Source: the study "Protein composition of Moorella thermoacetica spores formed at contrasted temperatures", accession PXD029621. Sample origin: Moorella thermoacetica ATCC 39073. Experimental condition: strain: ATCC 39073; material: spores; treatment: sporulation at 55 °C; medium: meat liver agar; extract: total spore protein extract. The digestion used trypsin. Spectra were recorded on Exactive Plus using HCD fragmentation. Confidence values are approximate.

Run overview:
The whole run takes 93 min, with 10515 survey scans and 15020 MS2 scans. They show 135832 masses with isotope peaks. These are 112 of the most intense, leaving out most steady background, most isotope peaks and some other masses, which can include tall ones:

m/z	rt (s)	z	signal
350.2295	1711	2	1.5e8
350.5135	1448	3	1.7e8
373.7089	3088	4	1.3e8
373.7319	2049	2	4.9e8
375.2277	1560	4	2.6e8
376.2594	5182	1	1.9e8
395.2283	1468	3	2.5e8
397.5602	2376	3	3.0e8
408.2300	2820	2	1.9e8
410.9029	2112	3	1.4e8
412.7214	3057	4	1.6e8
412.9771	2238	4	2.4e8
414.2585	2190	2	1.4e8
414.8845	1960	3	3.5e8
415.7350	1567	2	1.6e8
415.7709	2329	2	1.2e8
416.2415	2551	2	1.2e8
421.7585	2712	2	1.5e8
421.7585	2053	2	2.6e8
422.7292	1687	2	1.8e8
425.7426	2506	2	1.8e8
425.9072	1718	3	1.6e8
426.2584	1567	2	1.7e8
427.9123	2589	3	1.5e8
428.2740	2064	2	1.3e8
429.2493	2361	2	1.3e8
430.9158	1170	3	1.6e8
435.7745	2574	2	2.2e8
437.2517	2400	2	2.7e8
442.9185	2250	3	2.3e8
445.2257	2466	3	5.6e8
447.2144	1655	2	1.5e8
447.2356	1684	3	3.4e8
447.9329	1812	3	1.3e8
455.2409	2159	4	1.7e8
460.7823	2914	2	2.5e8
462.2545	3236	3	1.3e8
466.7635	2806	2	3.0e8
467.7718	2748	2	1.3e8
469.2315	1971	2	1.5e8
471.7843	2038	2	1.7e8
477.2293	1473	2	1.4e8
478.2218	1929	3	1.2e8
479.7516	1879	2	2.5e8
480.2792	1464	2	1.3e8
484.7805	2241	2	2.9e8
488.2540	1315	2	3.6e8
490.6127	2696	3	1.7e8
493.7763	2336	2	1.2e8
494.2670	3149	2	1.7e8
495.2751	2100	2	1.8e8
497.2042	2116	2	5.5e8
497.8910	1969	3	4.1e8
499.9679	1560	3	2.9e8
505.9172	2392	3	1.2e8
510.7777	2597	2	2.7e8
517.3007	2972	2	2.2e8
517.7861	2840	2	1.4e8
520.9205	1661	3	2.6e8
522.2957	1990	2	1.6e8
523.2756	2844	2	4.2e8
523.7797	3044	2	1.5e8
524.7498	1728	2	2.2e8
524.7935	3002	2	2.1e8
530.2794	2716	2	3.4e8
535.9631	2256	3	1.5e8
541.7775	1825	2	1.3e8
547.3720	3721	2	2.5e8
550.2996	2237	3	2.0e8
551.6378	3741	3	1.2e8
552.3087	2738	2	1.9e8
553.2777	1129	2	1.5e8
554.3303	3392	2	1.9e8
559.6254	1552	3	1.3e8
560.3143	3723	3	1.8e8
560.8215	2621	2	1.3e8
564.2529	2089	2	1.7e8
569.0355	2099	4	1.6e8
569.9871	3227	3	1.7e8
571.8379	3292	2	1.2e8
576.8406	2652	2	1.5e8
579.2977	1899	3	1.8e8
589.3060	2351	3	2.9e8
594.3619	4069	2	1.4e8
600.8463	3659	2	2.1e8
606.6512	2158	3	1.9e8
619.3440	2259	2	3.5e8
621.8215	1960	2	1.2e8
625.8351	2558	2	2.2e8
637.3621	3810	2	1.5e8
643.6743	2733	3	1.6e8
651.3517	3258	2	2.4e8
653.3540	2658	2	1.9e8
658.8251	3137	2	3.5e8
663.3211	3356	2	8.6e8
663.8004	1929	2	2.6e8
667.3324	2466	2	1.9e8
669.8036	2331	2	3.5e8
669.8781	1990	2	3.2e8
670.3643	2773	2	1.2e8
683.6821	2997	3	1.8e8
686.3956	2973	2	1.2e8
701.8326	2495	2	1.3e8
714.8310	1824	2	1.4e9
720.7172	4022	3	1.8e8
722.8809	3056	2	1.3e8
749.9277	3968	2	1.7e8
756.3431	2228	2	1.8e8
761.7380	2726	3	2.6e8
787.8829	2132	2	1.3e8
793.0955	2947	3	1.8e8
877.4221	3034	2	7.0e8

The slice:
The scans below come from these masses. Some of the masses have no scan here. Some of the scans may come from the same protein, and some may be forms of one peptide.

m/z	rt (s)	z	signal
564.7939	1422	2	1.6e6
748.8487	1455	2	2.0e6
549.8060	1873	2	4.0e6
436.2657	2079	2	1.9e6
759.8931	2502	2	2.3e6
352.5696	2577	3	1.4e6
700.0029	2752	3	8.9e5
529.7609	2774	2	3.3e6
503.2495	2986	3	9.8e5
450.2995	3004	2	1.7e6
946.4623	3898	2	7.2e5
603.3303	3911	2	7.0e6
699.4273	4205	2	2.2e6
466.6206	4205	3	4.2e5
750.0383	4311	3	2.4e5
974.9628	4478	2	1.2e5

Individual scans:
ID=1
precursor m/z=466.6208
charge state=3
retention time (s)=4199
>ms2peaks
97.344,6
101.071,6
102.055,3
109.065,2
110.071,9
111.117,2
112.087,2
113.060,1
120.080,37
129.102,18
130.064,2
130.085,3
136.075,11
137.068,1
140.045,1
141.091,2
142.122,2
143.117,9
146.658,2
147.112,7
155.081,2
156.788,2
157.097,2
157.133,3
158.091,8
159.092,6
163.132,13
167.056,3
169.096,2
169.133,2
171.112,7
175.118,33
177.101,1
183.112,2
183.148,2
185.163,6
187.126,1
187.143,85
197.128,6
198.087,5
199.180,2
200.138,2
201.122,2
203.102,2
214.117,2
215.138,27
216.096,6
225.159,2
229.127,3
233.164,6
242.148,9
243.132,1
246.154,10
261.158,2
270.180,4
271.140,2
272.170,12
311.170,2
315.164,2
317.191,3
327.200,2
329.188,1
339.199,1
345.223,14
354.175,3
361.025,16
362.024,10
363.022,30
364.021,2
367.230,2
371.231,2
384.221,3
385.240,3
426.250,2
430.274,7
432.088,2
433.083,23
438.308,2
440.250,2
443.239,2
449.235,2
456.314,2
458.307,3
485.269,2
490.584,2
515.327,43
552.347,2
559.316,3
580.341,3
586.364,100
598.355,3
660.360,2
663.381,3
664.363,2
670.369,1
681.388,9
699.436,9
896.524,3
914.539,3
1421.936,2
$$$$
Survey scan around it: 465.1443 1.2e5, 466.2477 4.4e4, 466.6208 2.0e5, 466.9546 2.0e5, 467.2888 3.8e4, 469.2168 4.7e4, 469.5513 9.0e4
Marked peaks:
m/z 175.12: y1+
m/z 246.15: y2+
m/z 345.22: y3+
m/z 458.31: y4+
m/z 515.33: y5+
m/z 586.36: y6+
m/z 914.54: y9+
m/z 215.14: b2+
m/z 385.24: b4+
m/z 598.36: b6+
m/z 158.09: y1-NH3+
m/z 229.13: y2-NH3+
m/z 896.52: y9-H2O+
m/z 197.13: b2-H2O+
m/z 367.23: b4-H2O+
m/z 580.34: b6-H2O+
m/z 681.39: b7-H2O+
m/z 187.14: a2+
m/z 129.10: internal GV-CO
m/z 143.12: internal LG-CO
m/z 157.10: internal GV
m/z 171.11: internal LG
m/z 198.09: internal NT-H2O
m/z 214.12: internal VN
m/z 216.10: internal NT
m/z 242.15: internal IAG
m/z 270.18: internal LGV
m/z 271.14: internal GVN
m/z 315.16: internal VNT
m/z 384.22: internal LGVN
m/z 112.09: imm. R-NH3
Sequences that fit:
#1 TILGVNTIAGLVAR 99%
From: Purine hydroxylase beta subunit apoprotein (Moth_1225, Q2RJ50)

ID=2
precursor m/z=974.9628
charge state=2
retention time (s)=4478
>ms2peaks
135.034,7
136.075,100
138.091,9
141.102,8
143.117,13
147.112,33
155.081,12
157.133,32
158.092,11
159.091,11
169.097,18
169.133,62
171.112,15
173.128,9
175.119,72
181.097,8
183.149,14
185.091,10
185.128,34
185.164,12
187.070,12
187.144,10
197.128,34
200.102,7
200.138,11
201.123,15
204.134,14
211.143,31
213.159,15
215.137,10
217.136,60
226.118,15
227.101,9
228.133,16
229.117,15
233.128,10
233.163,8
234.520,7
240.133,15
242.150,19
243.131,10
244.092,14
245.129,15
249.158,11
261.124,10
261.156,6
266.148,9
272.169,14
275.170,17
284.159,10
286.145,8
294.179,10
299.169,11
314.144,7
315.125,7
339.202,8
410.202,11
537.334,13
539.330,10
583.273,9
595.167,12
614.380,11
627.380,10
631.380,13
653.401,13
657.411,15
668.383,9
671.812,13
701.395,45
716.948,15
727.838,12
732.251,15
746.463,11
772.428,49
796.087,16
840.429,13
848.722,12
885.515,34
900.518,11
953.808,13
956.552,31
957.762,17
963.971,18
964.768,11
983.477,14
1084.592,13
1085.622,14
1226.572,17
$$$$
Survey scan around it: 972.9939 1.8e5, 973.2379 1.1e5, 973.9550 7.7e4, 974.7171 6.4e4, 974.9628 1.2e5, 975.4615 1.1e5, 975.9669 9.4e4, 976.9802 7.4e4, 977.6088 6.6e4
Marked peaks: none
Sequences that fit: none found

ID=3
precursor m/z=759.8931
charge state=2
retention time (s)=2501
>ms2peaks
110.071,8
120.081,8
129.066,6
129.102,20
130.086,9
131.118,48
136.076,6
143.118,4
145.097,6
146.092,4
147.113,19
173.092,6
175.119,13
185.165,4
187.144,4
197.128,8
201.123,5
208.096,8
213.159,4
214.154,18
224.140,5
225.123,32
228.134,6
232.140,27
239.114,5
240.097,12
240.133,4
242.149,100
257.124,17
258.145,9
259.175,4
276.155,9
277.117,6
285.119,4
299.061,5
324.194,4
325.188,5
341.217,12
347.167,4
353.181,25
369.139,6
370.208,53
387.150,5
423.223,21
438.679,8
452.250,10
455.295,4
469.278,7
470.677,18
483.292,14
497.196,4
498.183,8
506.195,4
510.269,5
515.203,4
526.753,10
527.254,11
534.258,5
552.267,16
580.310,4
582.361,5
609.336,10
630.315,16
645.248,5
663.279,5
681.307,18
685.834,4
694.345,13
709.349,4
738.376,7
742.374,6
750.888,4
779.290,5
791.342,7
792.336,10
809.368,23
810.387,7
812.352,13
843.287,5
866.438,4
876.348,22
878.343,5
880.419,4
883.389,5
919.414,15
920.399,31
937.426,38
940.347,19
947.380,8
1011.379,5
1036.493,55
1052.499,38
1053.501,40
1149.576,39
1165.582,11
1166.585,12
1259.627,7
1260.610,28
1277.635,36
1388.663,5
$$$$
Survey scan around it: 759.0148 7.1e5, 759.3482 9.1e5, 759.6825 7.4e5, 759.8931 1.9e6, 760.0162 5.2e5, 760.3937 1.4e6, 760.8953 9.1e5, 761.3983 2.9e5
Marked peaks:
m/z 147.11: y1+
m/z 276.16: y2+
m/z 423.22: y3+
m/z 552.27: y4+
m/z 681.31: y5+
m/z 809.37: y6+
m/z 937.43: y7+
m/z 1036.49: y8+
m/z 1149.58: y9+
m/z 1277.64: y10+
m/z 242.15: b2+
m/z 370.21: b3+
m/z 483.29: b4+
m/z 582.36: b5+
m/z 129.10: y1-H2O+
m/z 130.09: y1-NH3+
m/z 258.15: y2-H2O+
m/z 534.26: y4-H2O+
m/z 792.34: y6-NH3+
m/z 919.41: y7-H2O+
m/z 920.40: y7-NH3+
m/z 1259.63: y10-H2O+
m/z 1260.61: y10-NH3+
m/z 630.32: y10-H2O++
m/z 1388.66: y11-NH3+
m/z 694.35: y11-H2O++
m/z 224.14: b2-H2O+
m/z 225.12: b2-NH3+
m/z 353.18: b3-NH3+
m/z 214.15: a2+
m/z 455.30: a4+
m/z 750.89: precursor-H2O++
m/z 185.17: internal LV-CO
m/z 213.16: internal LV
m/z 228.13: internal VQ
m/z 257.12: internal QQ
m/z 277.12: internal EF
m/z 341.22: internal QLV
m/z 369.14: internal QEE-H2O
m/z 387.15: internal QEE
m/z 469.28: internal QQLV
m/z 120.08: imm. F
Sequences that fit:
#1 LQQLVQQEEFEK 99%
From: UvrB/UvrC protein (Moth_0160, Q2RM41)
Probable second peptide in the scan: TALSHVEAGADIVAPSDM(+15.99)M(+15.99)DGR, 3+, precursor 759.02. Ions: b2+ 173.09, y1+ 175.12, y2+ 232.14, y3+ 347.17, b5+ 510.27, b6+ 609.34, b7+ 738.38, b9+ 866.44, y8+ 940.35, y9+ 1011.38, b11+ 1052.50, b12+ 1165.58

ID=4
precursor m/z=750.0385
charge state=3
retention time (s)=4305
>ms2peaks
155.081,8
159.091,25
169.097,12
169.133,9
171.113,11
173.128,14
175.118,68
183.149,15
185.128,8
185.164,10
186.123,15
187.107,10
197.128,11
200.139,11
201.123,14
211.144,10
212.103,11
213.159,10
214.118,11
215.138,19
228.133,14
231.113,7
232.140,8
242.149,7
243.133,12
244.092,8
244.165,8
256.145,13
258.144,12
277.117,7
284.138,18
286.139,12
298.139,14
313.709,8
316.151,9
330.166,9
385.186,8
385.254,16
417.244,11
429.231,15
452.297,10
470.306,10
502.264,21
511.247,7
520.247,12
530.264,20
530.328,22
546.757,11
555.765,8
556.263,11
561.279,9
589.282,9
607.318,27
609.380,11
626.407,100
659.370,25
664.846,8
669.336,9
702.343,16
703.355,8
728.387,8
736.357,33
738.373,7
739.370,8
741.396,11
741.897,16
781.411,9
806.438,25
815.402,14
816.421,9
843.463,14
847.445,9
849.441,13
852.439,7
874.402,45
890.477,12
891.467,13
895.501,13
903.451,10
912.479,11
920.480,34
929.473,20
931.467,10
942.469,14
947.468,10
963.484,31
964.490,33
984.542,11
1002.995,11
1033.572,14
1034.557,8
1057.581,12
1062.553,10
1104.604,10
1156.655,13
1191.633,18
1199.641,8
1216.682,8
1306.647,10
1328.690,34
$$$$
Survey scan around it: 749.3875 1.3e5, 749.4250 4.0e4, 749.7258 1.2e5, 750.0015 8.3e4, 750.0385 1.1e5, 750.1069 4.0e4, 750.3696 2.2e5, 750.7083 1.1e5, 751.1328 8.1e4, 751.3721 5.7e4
Marked peaks: none
Sequences that fit: none found

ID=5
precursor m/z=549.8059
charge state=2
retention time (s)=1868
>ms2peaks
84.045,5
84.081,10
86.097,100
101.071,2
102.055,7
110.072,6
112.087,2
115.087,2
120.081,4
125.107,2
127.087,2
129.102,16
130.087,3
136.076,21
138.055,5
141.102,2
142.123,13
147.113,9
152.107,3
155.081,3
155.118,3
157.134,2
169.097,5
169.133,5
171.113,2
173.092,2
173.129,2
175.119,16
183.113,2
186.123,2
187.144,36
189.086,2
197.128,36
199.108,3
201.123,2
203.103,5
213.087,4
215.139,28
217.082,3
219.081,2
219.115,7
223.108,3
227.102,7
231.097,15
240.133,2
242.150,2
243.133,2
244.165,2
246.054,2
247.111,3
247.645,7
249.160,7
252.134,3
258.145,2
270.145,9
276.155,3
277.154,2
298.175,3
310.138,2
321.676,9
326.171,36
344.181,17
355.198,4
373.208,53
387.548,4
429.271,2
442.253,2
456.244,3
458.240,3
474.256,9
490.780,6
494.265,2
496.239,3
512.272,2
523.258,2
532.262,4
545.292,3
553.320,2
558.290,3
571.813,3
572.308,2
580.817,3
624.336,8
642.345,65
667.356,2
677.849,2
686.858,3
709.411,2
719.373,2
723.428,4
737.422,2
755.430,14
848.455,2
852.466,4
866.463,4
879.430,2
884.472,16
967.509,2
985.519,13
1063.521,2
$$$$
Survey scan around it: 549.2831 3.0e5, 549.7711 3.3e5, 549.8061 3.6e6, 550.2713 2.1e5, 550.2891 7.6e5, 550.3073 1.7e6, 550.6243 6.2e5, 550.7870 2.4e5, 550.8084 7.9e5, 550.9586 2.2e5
Marked peaks:
m/z 147.11: y1+
m/z 276.16: y2+
m/z 373.21: y3+
m/z 474.26: y4+
m/z 545.29: y5+
m/z 642.35: y6+
m/z 321.68: y6++
m/z 755.43: y7+
m/z 884.47: y8+
m/z 985.52: y9+
m/z 215.14: b2+
m/z 344.18: b3+
m/z 129.10: y1-H2O+
m/z 130.09: y1-NH3+
m/z 258.15: y2-H2O+
m/z 355.20: y3-H2O+
m/z 456.24: y4-H2O+
m/z 624.34: y6-H2O+
m/z 737.42: y7-H2O+
m/z 866.46: y8-H2O+
m/z 967.51: y9-H2O+
m/z 197.13: b2-H2O+
m/z 326.17: b3-H2O+
m/z 187.14: a2+
m/z 141.10: internal PA-CO
m/z 155.08: internal AT-H2O
m/z 169.10: internal PA
m/z 171.11: internal TP-CO
m/z 173.09: internal AT
m/z 199.11: internal TP
m/z 203.10: internal TE-CO
m/z 213.09: internal TE-H2O
m/z 227.10: internal PE
m/z 231.10: internal TE
m/z 243.13: internal EL
m/z 252.13: internal PAT-H2O
m/z 270.15: internal PAT
m/z 496.24: internal PATPE
m/z 84.05: imm. E-H2O
m/z 84.08: imm. K-NH3
m/z 86.10: imm. L/I
m/z 102.06: imm. E
Sequences that fit:
#1 ITELPATPEK 99%
From: Purine hydroxylase beta subunit apoprotein (Moth_1225, Q2RJ50)

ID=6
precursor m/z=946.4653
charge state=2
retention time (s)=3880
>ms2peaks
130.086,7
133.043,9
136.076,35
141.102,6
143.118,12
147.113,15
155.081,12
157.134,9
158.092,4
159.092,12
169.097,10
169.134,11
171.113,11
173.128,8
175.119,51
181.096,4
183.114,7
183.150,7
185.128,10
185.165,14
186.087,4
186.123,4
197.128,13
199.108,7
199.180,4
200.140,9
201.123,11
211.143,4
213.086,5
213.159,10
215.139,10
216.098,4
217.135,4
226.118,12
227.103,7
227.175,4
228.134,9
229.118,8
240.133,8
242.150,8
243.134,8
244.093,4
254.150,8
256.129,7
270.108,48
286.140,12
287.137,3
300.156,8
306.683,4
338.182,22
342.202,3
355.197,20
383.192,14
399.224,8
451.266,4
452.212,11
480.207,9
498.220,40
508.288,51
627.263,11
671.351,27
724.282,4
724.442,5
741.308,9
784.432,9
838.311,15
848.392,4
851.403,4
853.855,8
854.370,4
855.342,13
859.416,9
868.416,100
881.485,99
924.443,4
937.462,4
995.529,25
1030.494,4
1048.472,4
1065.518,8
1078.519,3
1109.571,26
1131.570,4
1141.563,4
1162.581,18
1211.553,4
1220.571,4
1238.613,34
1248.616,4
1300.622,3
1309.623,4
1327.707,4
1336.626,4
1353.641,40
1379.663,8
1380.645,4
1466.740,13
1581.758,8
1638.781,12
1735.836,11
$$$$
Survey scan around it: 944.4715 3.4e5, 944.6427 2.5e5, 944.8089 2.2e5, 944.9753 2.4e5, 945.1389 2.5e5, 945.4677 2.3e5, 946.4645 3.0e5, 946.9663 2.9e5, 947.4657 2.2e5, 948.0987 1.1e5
Marked peaks:
m/z 175.12: y1+
m/z 338.18: y2+
m/z 451.27: y3+
m/z 508.29: y4+
m/z 671.35: y5+
m/z 784.43: y6+
m/z 881.49: y7+
m/z 995.53: y8+
m/z 1109.57: y9+
m/z 1238.61: y10+
m/z 1353.64: y11+
m/z 1581.76: y13+
m/z 1638.78: y14+
m/z 1735.84: y15+
m/z 868.42: y15++
m/z 254.15: b3+
m/z 158.09: y1-NH3+
m/z 1336.63: y11-NH3+
m/z 859.42: y15-H2O++
m/z 937.46: precursor-H2O++
m/z 143.12: internal GL-CO
m/z 155.08: internal PG
m/z 169.13: internal VP-CO
m/z 171.11: internal GL
m/z 183.15: internal PL-CO
m/z 197.13: internal VP
m/z 201.12: internal DL-CO
m/z 211.14: internal PL
m/z 216.10: internal EN-CO
m/z 229.12: internal DL
m/z 244.09: internal EN
m/z 270.11: internal PGD
m/z 286.14: internal GDL
m/z 383.19: internal PGDL
m/z 498.22: internal PGDLD
m/z 627.26: internal PGDLDE
m/z 136.08: imm. Y
Sequences that fit:
#1 GVPGDLDENNPLYGLYR 99%
From: Methicillin resistance protein (Moth_2408, Q2RFU9)

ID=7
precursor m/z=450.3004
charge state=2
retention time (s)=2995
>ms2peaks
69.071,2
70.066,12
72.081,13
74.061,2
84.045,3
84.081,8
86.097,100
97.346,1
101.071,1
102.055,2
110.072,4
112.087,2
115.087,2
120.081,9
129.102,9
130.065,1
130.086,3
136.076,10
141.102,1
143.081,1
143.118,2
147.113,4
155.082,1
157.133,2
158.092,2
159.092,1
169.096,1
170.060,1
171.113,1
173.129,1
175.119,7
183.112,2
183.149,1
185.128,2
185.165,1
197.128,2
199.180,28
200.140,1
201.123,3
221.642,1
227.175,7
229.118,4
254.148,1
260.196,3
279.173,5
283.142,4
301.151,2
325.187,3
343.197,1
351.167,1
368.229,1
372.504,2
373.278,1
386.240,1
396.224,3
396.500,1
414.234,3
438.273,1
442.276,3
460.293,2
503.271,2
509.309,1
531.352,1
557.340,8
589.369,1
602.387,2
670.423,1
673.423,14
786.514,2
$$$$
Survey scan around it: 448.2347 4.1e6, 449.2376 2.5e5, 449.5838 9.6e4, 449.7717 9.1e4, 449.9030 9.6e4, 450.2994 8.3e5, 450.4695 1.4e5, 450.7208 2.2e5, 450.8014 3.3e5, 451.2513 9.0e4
Marked peaks:
m/z 147.11: y1+
m/z 260.20: y2+
m/z 373.28: y3+
m/z 531.35: y5+
m/z 602.39: y6+
m/z 673.42: y7+
m/z 786.51: y8+
m/z 227.18: b2+
m/z 129.10: y1-H2O+
m/z 130.09: y1-NH3+
m/z 509.31: b6-H2O+
m/z 199.18: a2+
m/z 115.09: internal AA-CO
m/z 143.08: internal AA
m/z 157.13: internal IA-CO
m/z 173.13: internal SL-CO
m/z 183.11: internal SL-H2O
m/z 185.13: internal IA
m/z 201.12: internal SL
m/z 301.15: internal AAAS
m/z 343.20: internal AASL
m/z 84.08: imm. K-NH3
m/z 86.10: imm. L/I
Sequences that fit:
#1 IIAAASLLK 99%
From: Methicillin resistance protein (Moth_2408, Q2RFU9)

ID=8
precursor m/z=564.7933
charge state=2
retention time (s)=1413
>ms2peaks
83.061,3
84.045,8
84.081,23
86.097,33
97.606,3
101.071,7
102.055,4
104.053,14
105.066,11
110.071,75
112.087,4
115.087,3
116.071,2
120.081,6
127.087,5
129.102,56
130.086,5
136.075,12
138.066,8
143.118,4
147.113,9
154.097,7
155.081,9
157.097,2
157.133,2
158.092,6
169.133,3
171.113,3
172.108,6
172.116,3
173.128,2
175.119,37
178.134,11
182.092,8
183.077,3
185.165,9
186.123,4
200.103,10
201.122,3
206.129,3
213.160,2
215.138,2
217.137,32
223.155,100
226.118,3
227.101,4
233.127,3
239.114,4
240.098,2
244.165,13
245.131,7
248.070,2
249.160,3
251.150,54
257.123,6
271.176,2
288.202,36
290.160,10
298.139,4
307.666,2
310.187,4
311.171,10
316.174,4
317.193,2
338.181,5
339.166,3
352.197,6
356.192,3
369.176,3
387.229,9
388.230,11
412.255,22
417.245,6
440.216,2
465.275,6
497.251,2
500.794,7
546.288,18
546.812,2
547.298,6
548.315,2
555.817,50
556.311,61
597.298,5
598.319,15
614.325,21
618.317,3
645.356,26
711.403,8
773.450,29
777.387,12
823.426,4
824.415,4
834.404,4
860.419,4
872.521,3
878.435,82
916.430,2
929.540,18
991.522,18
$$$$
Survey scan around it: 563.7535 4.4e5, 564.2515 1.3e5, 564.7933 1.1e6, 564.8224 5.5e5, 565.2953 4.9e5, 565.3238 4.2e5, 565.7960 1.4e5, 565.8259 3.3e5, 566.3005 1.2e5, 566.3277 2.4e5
Marked peaks:
m/z 175.12: y1+
m/z 317.19: y3+
m/z 388.23: y4+
m/z 614.33: y6+
m/z 307.67: y6++
m/z 777.39: y7+
m/z 878.44: y8+
m/z 991.52: y9+
m/z 251.15: b2+
m/z 352.20: b3+
m/z 158.09: y1-NH3+
m/z 597.30: y6-NH3+
m/z 860.42: y8-H2O+
m/z 497.25: b4-H2O+
m/z 223.16: a2+
m/z 298.14: internal PEA
m/z 369.18: internal PEAA
m/z 440.22: internal PEAAA
m/z 84.05: imm. E-H2O
m/z 86.10: imm. L/I
m/z 102.06: imm. E
m/z 110.07: imm. H
m/z 112.09: imm. R-NH3
m/z 136.08: imm. Y
Sequences that fit:
#1 HITYPEAAAR 99%
From: Purine hydroxylase beta subunit apoprotein (Moth_1225, Q2RJ50)
Probable second peptide in the scan: QAGVKVEEIR, 2+, precursor 564.82. Ions: b2+ 200.10, b3+ 257.12, y2+ 288.20, b4+ 356.19, y3+ 417.25, y4+ 546.29, y5+ 645.36, y6+ 773.45, y7+ 872.52, y8+ 929.54

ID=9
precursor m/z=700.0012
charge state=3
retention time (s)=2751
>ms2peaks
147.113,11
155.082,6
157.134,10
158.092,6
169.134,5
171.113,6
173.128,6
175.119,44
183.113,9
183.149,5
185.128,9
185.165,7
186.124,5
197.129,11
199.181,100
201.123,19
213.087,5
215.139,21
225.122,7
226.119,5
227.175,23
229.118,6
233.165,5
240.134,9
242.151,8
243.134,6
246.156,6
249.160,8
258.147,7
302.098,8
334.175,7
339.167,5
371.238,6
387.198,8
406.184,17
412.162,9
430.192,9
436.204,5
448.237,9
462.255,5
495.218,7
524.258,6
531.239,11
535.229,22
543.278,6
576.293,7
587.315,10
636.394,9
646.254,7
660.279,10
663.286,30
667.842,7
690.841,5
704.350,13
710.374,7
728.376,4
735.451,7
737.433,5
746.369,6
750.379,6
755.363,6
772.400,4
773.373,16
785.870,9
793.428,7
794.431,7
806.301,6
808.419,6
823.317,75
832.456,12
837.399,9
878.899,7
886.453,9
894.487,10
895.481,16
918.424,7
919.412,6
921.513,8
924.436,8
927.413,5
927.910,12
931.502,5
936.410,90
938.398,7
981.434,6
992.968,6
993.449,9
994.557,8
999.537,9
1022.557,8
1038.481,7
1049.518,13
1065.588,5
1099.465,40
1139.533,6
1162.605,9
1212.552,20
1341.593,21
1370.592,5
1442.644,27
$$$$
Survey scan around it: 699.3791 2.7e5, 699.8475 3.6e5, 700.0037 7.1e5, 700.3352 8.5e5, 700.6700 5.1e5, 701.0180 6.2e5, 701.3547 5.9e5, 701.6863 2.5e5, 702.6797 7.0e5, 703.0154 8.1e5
Marked peaks:
m/z 175.12: y1+
m/z 246.16: y2+
m/z 406.18: y3+
m/z 535.23: y4+
m/z 663.29: y5+
m/z 823.32: y6+
m/z 412.16: y6++
m/z 936.41: y7+
m/z 1099.47: y8+
m/z 1212.55: y9+
m/z 1341.59: y10+
m/z 1442.64: y11+
m/z 785.87: y12++
m/z 878.90: y14++
m/z 992.97: y16++
m/z 227.18: b2+
m/z 886.45: b8+
m/z 999.54: b9+
m/z 1162.61: b10+
m/z 158.09: y1-NH3+
m/z 646.25: y5-NH3+
m/z 806.30: y6-NH3+
m/z 927.41: y15-H2O++
m/z 927.91: y15-NH3++
m/z 918.42: b15-NH3++
m/z 199.18: a2+
m/z 201.12: internal IN(+0.98)-CO
m/z 215.14: internal EL-CO
m/z 225.12: internal EL-H2O
m/z 229.12: internal IN(+0.98)
m/z 240.13: internal EK-H2O
m/z 243.13: internal EL
m/z 258.15: internal EK
m/z 302.10: internal N(+0.98)GE
m/z 430.19: internal N(+0.98)GEK
Sequences that fit:
#1 IIN(+0.98)GEKTELYLC(+57.02)QEC(+57.02)AR 98%
From: UvrB/UvrC protein (Moth_0160, Q2RM41)

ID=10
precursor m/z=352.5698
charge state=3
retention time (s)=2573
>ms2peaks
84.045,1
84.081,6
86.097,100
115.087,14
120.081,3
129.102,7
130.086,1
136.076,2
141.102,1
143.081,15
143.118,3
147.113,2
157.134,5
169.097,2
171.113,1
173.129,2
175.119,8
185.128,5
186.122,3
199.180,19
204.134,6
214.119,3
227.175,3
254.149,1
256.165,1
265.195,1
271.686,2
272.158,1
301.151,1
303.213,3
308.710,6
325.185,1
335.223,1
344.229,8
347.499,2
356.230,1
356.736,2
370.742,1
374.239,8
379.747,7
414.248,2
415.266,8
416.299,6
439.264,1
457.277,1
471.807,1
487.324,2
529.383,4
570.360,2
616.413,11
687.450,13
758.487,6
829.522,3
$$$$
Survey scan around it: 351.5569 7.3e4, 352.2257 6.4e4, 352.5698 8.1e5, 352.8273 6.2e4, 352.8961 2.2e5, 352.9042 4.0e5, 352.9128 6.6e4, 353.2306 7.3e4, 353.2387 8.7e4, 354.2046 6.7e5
Relative to scan 7, this peptide measures about 156.10 Da heavier. The peaks in common include scan 7's b2+. Moved by the same mass: that scan's y1+ to 303.21 (y2+ here), y2+ to 416.30 (y3+ here), y3+ to 529.38 (y4+ here), y5+ to 687.45 (y6+ here), y6+ to 758.49 (y7+ here).
Marked peaks:
m/z 175.12: y1+
m/z 303.21: y2+
m/z 416.30: y3+
m/z 529.38: y4+
m/z 265.20: y4++
m/z 616.41: y5+
m/z 308.71: y5++
m/z 687.45: y6+
m/z 344.23: y6++
m/z 758.49: y7+
m/z 379.75: y7++
m/z 829.52: y8+
m/z 415.27: y8++
m/z 471.81: y9++
m/z 227.18: b2+
m/z 335.22: y6-H2O++
m/z 370.74: y7-H2O++
m/z 199.18: a2+
m/z 115.09: internal AA-CO
m/z 143.08: internal AA
m/z 157.13: internal IA-CO
m/z 185.13: internal IA
m/z 214.12: internal AAA
m/z 254.15: internal ASL-H2O
m/z 256.17: internal IAA
m/z 272.16: internal ASL
m/z 301.15: internal AAAS
m/z 84.08: imm. K-NH3
m/z 86.10: imm. L/I
Sequences that fit:
#1 IIAAASLLKR 99%
From: Methicillin resistance protein (Moth_2408, Q2RFU9)

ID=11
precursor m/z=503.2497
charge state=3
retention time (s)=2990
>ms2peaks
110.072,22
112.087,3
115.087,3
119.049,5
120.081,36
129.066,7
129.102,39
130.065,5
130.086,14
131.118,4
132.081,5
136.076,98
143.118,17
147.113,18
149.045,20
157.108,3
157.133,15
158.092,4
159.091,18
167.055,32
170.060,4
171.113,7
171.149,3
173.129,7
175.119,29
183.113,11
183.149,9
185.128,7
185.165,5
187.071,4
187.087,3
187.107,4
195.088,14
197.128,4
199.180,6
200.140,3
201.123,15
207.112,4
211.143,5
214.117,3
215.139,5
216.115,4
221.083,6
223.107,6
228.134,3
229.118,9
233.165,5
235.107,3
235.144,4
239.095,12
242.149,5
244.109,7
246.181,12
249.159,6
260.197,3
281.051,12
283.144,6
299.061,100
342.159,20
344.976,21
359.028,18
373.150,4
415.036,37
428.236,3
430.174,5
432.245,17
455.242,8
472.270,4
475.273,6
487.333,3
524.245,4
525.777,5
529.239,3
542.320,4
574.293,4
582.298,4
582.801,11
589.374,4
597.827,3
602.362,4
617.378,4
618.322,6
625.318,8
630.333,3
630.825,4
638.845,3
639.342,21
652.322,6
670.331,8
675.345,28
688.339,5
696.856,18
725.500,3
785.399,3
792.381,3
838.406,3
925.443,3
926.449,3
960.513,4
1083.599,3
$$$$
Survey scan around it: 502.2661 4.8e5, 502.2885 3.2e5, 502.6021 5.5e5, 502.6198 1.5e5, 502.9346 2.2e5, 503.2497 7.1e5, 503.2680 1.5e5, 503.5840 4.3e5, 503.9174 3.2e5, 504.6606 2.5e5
Marked peaks:
m/z 147.11: y1+
m/z 246.18: y2+
m/z 432.25: y4+
m/z 618.32: y5+
m/z 675.35: y6+
m/z 838.41: y7+
m/z 925.44: y8+
m/z 195.09: b2+
m/z 342.16: b3+
m/z 455.24: b4+
m/z 670.33: b6+
m/z 129.10: y1-H2O+
m/z 130.09: y1-NH3+
m/z 283.14: b5-H2O++
m/z 652.32: b6-H2O+
m/z 373.15: internal WGE
m/z 430.17: internal GWGE
m/z 110.07: imm. H
m/z 120.08: imm. F
m/z 136.08: imm. Y
m/z 159.09: imm. W
m/z 926.45: y8+ M+1
Sequences that fit:
#1 GHFLQSYGWGEVK 99%
From: Methicillin resistance protein (Moth_2408, Q2RFU9)

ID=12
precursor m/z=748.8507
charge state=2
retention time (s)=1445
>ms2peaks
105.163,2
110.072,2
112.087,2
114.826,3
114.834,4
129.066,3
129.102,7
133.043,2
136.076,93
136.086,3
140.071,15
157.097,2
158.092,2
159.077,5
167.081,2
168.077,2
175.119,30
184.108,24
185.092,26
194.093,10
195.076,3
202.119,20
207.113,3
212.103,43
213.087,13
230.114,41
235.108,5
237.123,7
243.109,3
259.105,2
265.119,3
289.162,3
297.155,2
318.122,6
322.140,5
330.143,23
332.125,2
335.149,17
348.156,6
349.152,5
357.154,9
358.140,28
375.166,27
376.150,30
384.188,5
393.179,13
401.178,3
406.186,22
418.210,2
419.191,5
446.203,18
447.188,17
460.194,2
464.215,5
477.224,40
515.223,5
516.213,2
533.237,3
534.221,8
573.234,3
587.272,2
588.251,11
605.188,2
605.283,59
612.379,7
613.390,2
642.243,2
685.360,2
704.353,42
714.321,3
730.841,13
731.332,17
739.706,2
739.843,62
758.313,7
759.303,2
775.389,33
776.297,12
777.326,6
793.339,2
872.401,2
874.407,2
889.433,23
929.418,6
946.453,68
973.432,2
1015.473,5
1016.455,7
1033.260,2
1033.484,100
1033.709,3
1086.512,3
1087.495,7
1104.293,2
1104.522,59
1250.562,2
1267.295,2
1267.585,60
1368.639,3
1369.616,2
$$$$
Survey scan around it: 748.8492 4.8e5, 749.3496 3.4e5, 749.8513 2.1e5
Marked peaks:
m/z 175.12: y1+
m/z 335.15: y2+
m/z 406.19: y3+
m/z 477.22: y4+
m/z 605.28: y5+
m/z 704.35: y6+
m/z 775.39: y7+
m/z 889.43: y8+
m/z 946.45: y9+
m/z 1033.48: y10+
m/z 1104.52: y11+
m/z 1267.59: y12+
m/z 1368.64: y13+
m/z 230.11: b2+
m/z 393.18: b3+
m/z 464.22: b4+
m/z 158.09: y1-NH3+
m/z 318.12: y2-NH3+
m/z 460.19: y4-NH3+
m/z 588.25: y5-NH3+
m/z 872.40: y8-NH3+
m/z 929.42: y9-NH3+
m/z 1015.47: y10-H2O+
m/z 1016.46: y10-NH3+
m/z 1086.51: y11-H2O+
m/z 1087.50: y11-NH3+
m/z 1250.56: y12-NH3+
m/z 212.10: b2-H2O+
m/z 213.09: b2-NH3+
m/z 375.17: b3-H2O+
m/z 376.15: b3-NH3+
m/z 446.20: b4-H2O+
m/z 447.19: b4-NH3+
m/z 533.24: b5-H2O+
m/z 534.22: b5-NH3+
m/z 874.41: b9-H2O+
m/z 202.12: a2+
m/z 739.84: precursor-H2O++
m/z 159.08: internal AS
m/z 207.11: internal YA-CO
m/z 235.11: internal YA
m/z 237.12: internal TY-CO
m/z 243.11: internal GNA
m/z 259.11: internal SGN
m/z 265.12: internal TY
m/z 322.14: internal YAS
m/z 330.14: internal ASGN
m/z 112.09: imm. R-NH3
m/z 133.04: imm. C(cam)
m/z 136.08: imm. Y
Sequences that fit:
#1 QTYASGNAVQAAC(+57.02)R 99%
From: Purine hydroxylase beta subunit apoprotein (Moth_1225, Q2RJ50)

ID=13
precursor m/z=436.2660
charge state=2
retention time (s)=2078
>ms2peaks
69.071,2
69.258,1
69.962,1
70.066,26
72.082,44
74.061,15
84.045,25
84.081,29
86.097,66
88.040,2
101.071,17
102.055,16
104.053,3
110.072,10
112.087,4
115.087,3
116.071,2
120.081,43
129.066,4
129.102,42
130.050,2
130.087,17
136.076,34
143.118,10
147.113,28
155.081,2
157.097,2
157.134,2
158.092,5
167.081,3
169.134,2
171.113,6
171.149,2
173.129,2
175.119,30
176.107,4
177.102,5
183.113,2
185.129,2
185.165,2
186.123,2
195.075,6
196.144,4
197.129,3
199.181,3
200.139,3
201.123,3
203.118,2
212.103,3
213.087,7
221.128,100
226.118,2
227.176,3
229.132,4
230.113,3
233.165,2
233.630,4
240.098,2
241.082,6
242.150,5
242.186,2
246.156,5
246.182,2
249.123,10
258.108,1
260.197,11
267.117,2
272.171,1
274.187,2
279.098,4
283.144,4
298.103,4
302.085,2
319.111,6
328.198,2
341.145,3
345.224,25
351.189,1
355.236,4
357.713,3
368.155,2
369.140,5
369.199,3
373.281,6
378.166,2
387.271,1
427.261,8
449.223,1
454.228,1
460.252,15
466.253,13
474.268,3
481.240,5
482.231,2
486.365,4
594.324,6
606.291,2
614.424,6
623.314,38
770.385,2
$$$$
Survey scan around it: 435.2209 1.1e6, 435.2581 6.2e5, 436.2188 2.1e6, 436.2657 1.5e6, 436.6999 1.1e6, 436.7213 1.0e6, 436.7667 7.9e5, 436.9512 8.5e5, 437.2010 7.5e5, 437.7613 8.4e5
Marked peaks:
m/z 147.11: y1+
m/z 260.20: y2+
m/z 373.28: y3+
m/z 486.37: y4+
m/z 614.42: y6+
m/z 258.11: b2+
m/z 129.10: y1-H2O+
m/z 130.09: y1-NH3+
m/z 242.19: y2-H2O+
m/z 240.10: b2-H2O+
m/z 241.08: b2-NH3+
m/z 298.10: b3-NH3+
m/z 368.16: b4-H2O+
m/z 369.14: b4-NH3+
m/z 481.24: b5-H2O+
m/z 594.32: b6-H2O+
m/z 101.07: a1+
m/z 230.11: a2+
m/z 427.26: precursor-H2O++
m/z 242.15: internal GAI
m/z 355.24: internal GAIL
m/z 84.05: imm. E-H2O
m/z 84.08: imm. K-NH3
m/z 86.10: imm. L/I
m/z 102.06: imm. E
Sequences that fit:
#1 QEGAILLK 99%
From: Methicillin resistance protein (Moth_2408, Q2RFU9)
Probable second peptide in the scan: TFYDVAR, 2+, precursor 436.22. Ions: y1+ 175.12, y2+ 246.16, b2+ 249.12, y3+ 345.22, y4+ 460.25, y5+ 623.31, y6+ 770.39

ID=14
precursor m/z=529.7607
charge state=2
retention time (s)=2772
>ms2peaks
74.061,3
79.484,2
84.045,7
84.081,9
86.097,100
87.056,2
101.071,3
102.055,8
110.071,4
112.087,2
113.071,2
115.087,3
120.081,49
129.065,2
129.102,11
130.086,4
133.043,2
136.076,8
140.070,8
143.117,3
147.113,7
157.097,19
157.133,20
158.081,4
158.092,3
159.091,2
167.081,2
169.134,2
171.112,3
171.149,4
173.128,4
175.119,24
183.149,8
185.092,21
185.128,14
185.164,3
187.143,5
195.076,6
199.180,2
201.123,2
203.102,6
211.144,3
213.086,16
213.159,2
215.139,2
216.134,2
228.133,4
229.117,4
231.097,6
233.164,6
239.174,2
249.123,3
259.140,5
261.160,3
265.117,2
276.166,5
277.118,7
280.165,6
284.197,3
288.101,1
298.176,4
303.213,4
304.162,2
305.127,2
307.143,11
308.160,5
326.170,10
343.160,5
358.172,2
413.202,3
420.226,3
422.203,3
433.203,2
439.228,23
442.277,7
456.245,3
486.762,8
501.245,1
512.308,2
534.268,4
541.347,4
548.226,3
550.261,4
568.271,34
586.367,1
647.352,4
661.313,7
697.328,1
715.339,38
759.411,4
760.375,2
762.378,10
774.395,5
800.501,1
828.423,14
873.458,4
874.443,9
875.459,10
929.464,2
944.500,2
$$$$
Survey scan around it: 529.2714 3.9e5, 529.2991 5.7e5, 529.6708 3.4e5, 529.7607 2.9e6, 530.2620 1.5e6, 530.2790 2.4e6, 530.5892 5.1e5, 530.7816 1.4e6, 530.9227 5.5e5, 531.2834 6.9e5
Marked peaks:
m/z 175.12: y1+
m/z 276.17: y2+
m/z 439.23: y3+
m/z 568.27: y4+
m/z 715.34: y5+
m/z 358.17: y5++
m/z 828.42: y6+
m/z 929.46: y7+
m/z 231.10: b2+
m/z 158.09: y1-NH3+
m/z 259.14: y2-NH3+
m/z 422.20: y3-NH3+
m/z 550.26: y4-H2O+
m/z 697.33: y5-H2O+
m/z 213.09: b2-H2O+
m/z 326.17: b3-H2O+
m/z 102.06: a1+
m/z 203.10: a2+
m/z 187.14: internal TL-CO
m/z 215.14: internal TL
m/z 233.16: internal LF-CO
m/z 249.12: internal FE-CO
m/z 261.16: internal LF
m/z 265.12: internal YT
m/z 277.12: internal FE
m/z 74.06: imm. T
m/z 84.05: imm. E-H2O
m/z 86.10: imm. L/I
m/z 112.09: imm. R-NH3
m/z 120.08: imm. F
m/z 136.08: imm. Y
Sequences that fit:
#1 ETLFEYTR 99%
From: Purine hydroxylase beta subunit apoprotein (Moth_1225, Q2RJ50)
Probable second peptide in the scan: SPLDINIC(+57.02)K, 2+, precursor 530.28. Ions: y1+ 147.11, b2+ 185.09, b3+ 298.18, y2+ 307.14, b4+ 413.20, y3+ 420.23, y4+ 534.27, y5+ 647.35, y6+ 762.38, y7+ 875.46

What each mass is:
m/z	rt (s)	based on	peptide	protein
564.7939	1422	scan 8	HITYPEAAAR	Purine hydroxylase beta subunit apoprotein (Q2RJ50)
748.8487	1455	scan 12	QTYASGNAVQAAC(+57.02)R	Purine hydroxylase beta subunit apoprotein (Q2RJ50)
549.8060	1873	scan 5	ITELPATPEK	Purine hydroxylase beta subunit apoprotein (Q2RJ50)
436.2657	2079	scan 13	QEGAILLK	Methicillin resistance protein (Q2RFU9)
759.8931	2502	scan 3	LQQLVQQEEFEK	UvrB/UvrC protein (Q2RM41)
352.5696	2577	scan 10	IIAAASLLKR	Methicillin resistance protein (Q2RFU9)
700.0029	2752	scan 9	IIN(+0.98)GEKTELYLC(+57.02)QEC(+57.02)AR	UvrB/UvrC protein (Q2RM41)
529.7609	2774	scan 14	ETLFEYTR	Purine hydroxylase beta subunit apoprotein (Q2RJ50)
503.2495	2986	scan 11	GHFLQSYGWGEVK	Methicillin resistance protein (Q2RFU9)
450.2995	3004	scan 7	IIAAASLLK	Methicillin resistance protein (Q2RFU9)
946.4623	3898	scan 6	GVPGDLDENNPLYGLYR	Methicillin resistance protein (Q2RFU9)
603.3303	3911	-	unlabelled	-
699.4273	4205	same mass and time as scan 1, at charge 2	TILGVNTIAGLVAR	Purine hydroxylase beta subunit apoprotein (Q2RJ50)
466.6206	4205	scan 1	TILGVNTIAGLVAR	Purine hydroxylase beta subunit apoprotein (Q2RJ50)
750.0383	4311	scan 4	unlabelled	-
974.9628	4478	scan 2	unlabelled	-

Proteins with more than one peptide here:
- Scans 1, 5, 8, 12 and 14: 5 peptides of Purine hydroxylase beta subunit apoprotein (Moth_1225, Q2RJ50). These scans cover residues 91-104, 108-129, 142-151 and 312-321 of its 334 residues.
- Scans 3 and 9: 2 peptides of UvrB/UvrC protein (Moth_0160, Q2RM41). These scans cover residues 18-34 and 136-147 of its 169 residues.
- Scans 6, 7, 10, 11 and 13: 5 peptides of Methicillin resistance protein (Moth_2408, Q2RFU9). These scans cover residues 26-38, 56-65, 104-111 and 293-309 of its 363 residues.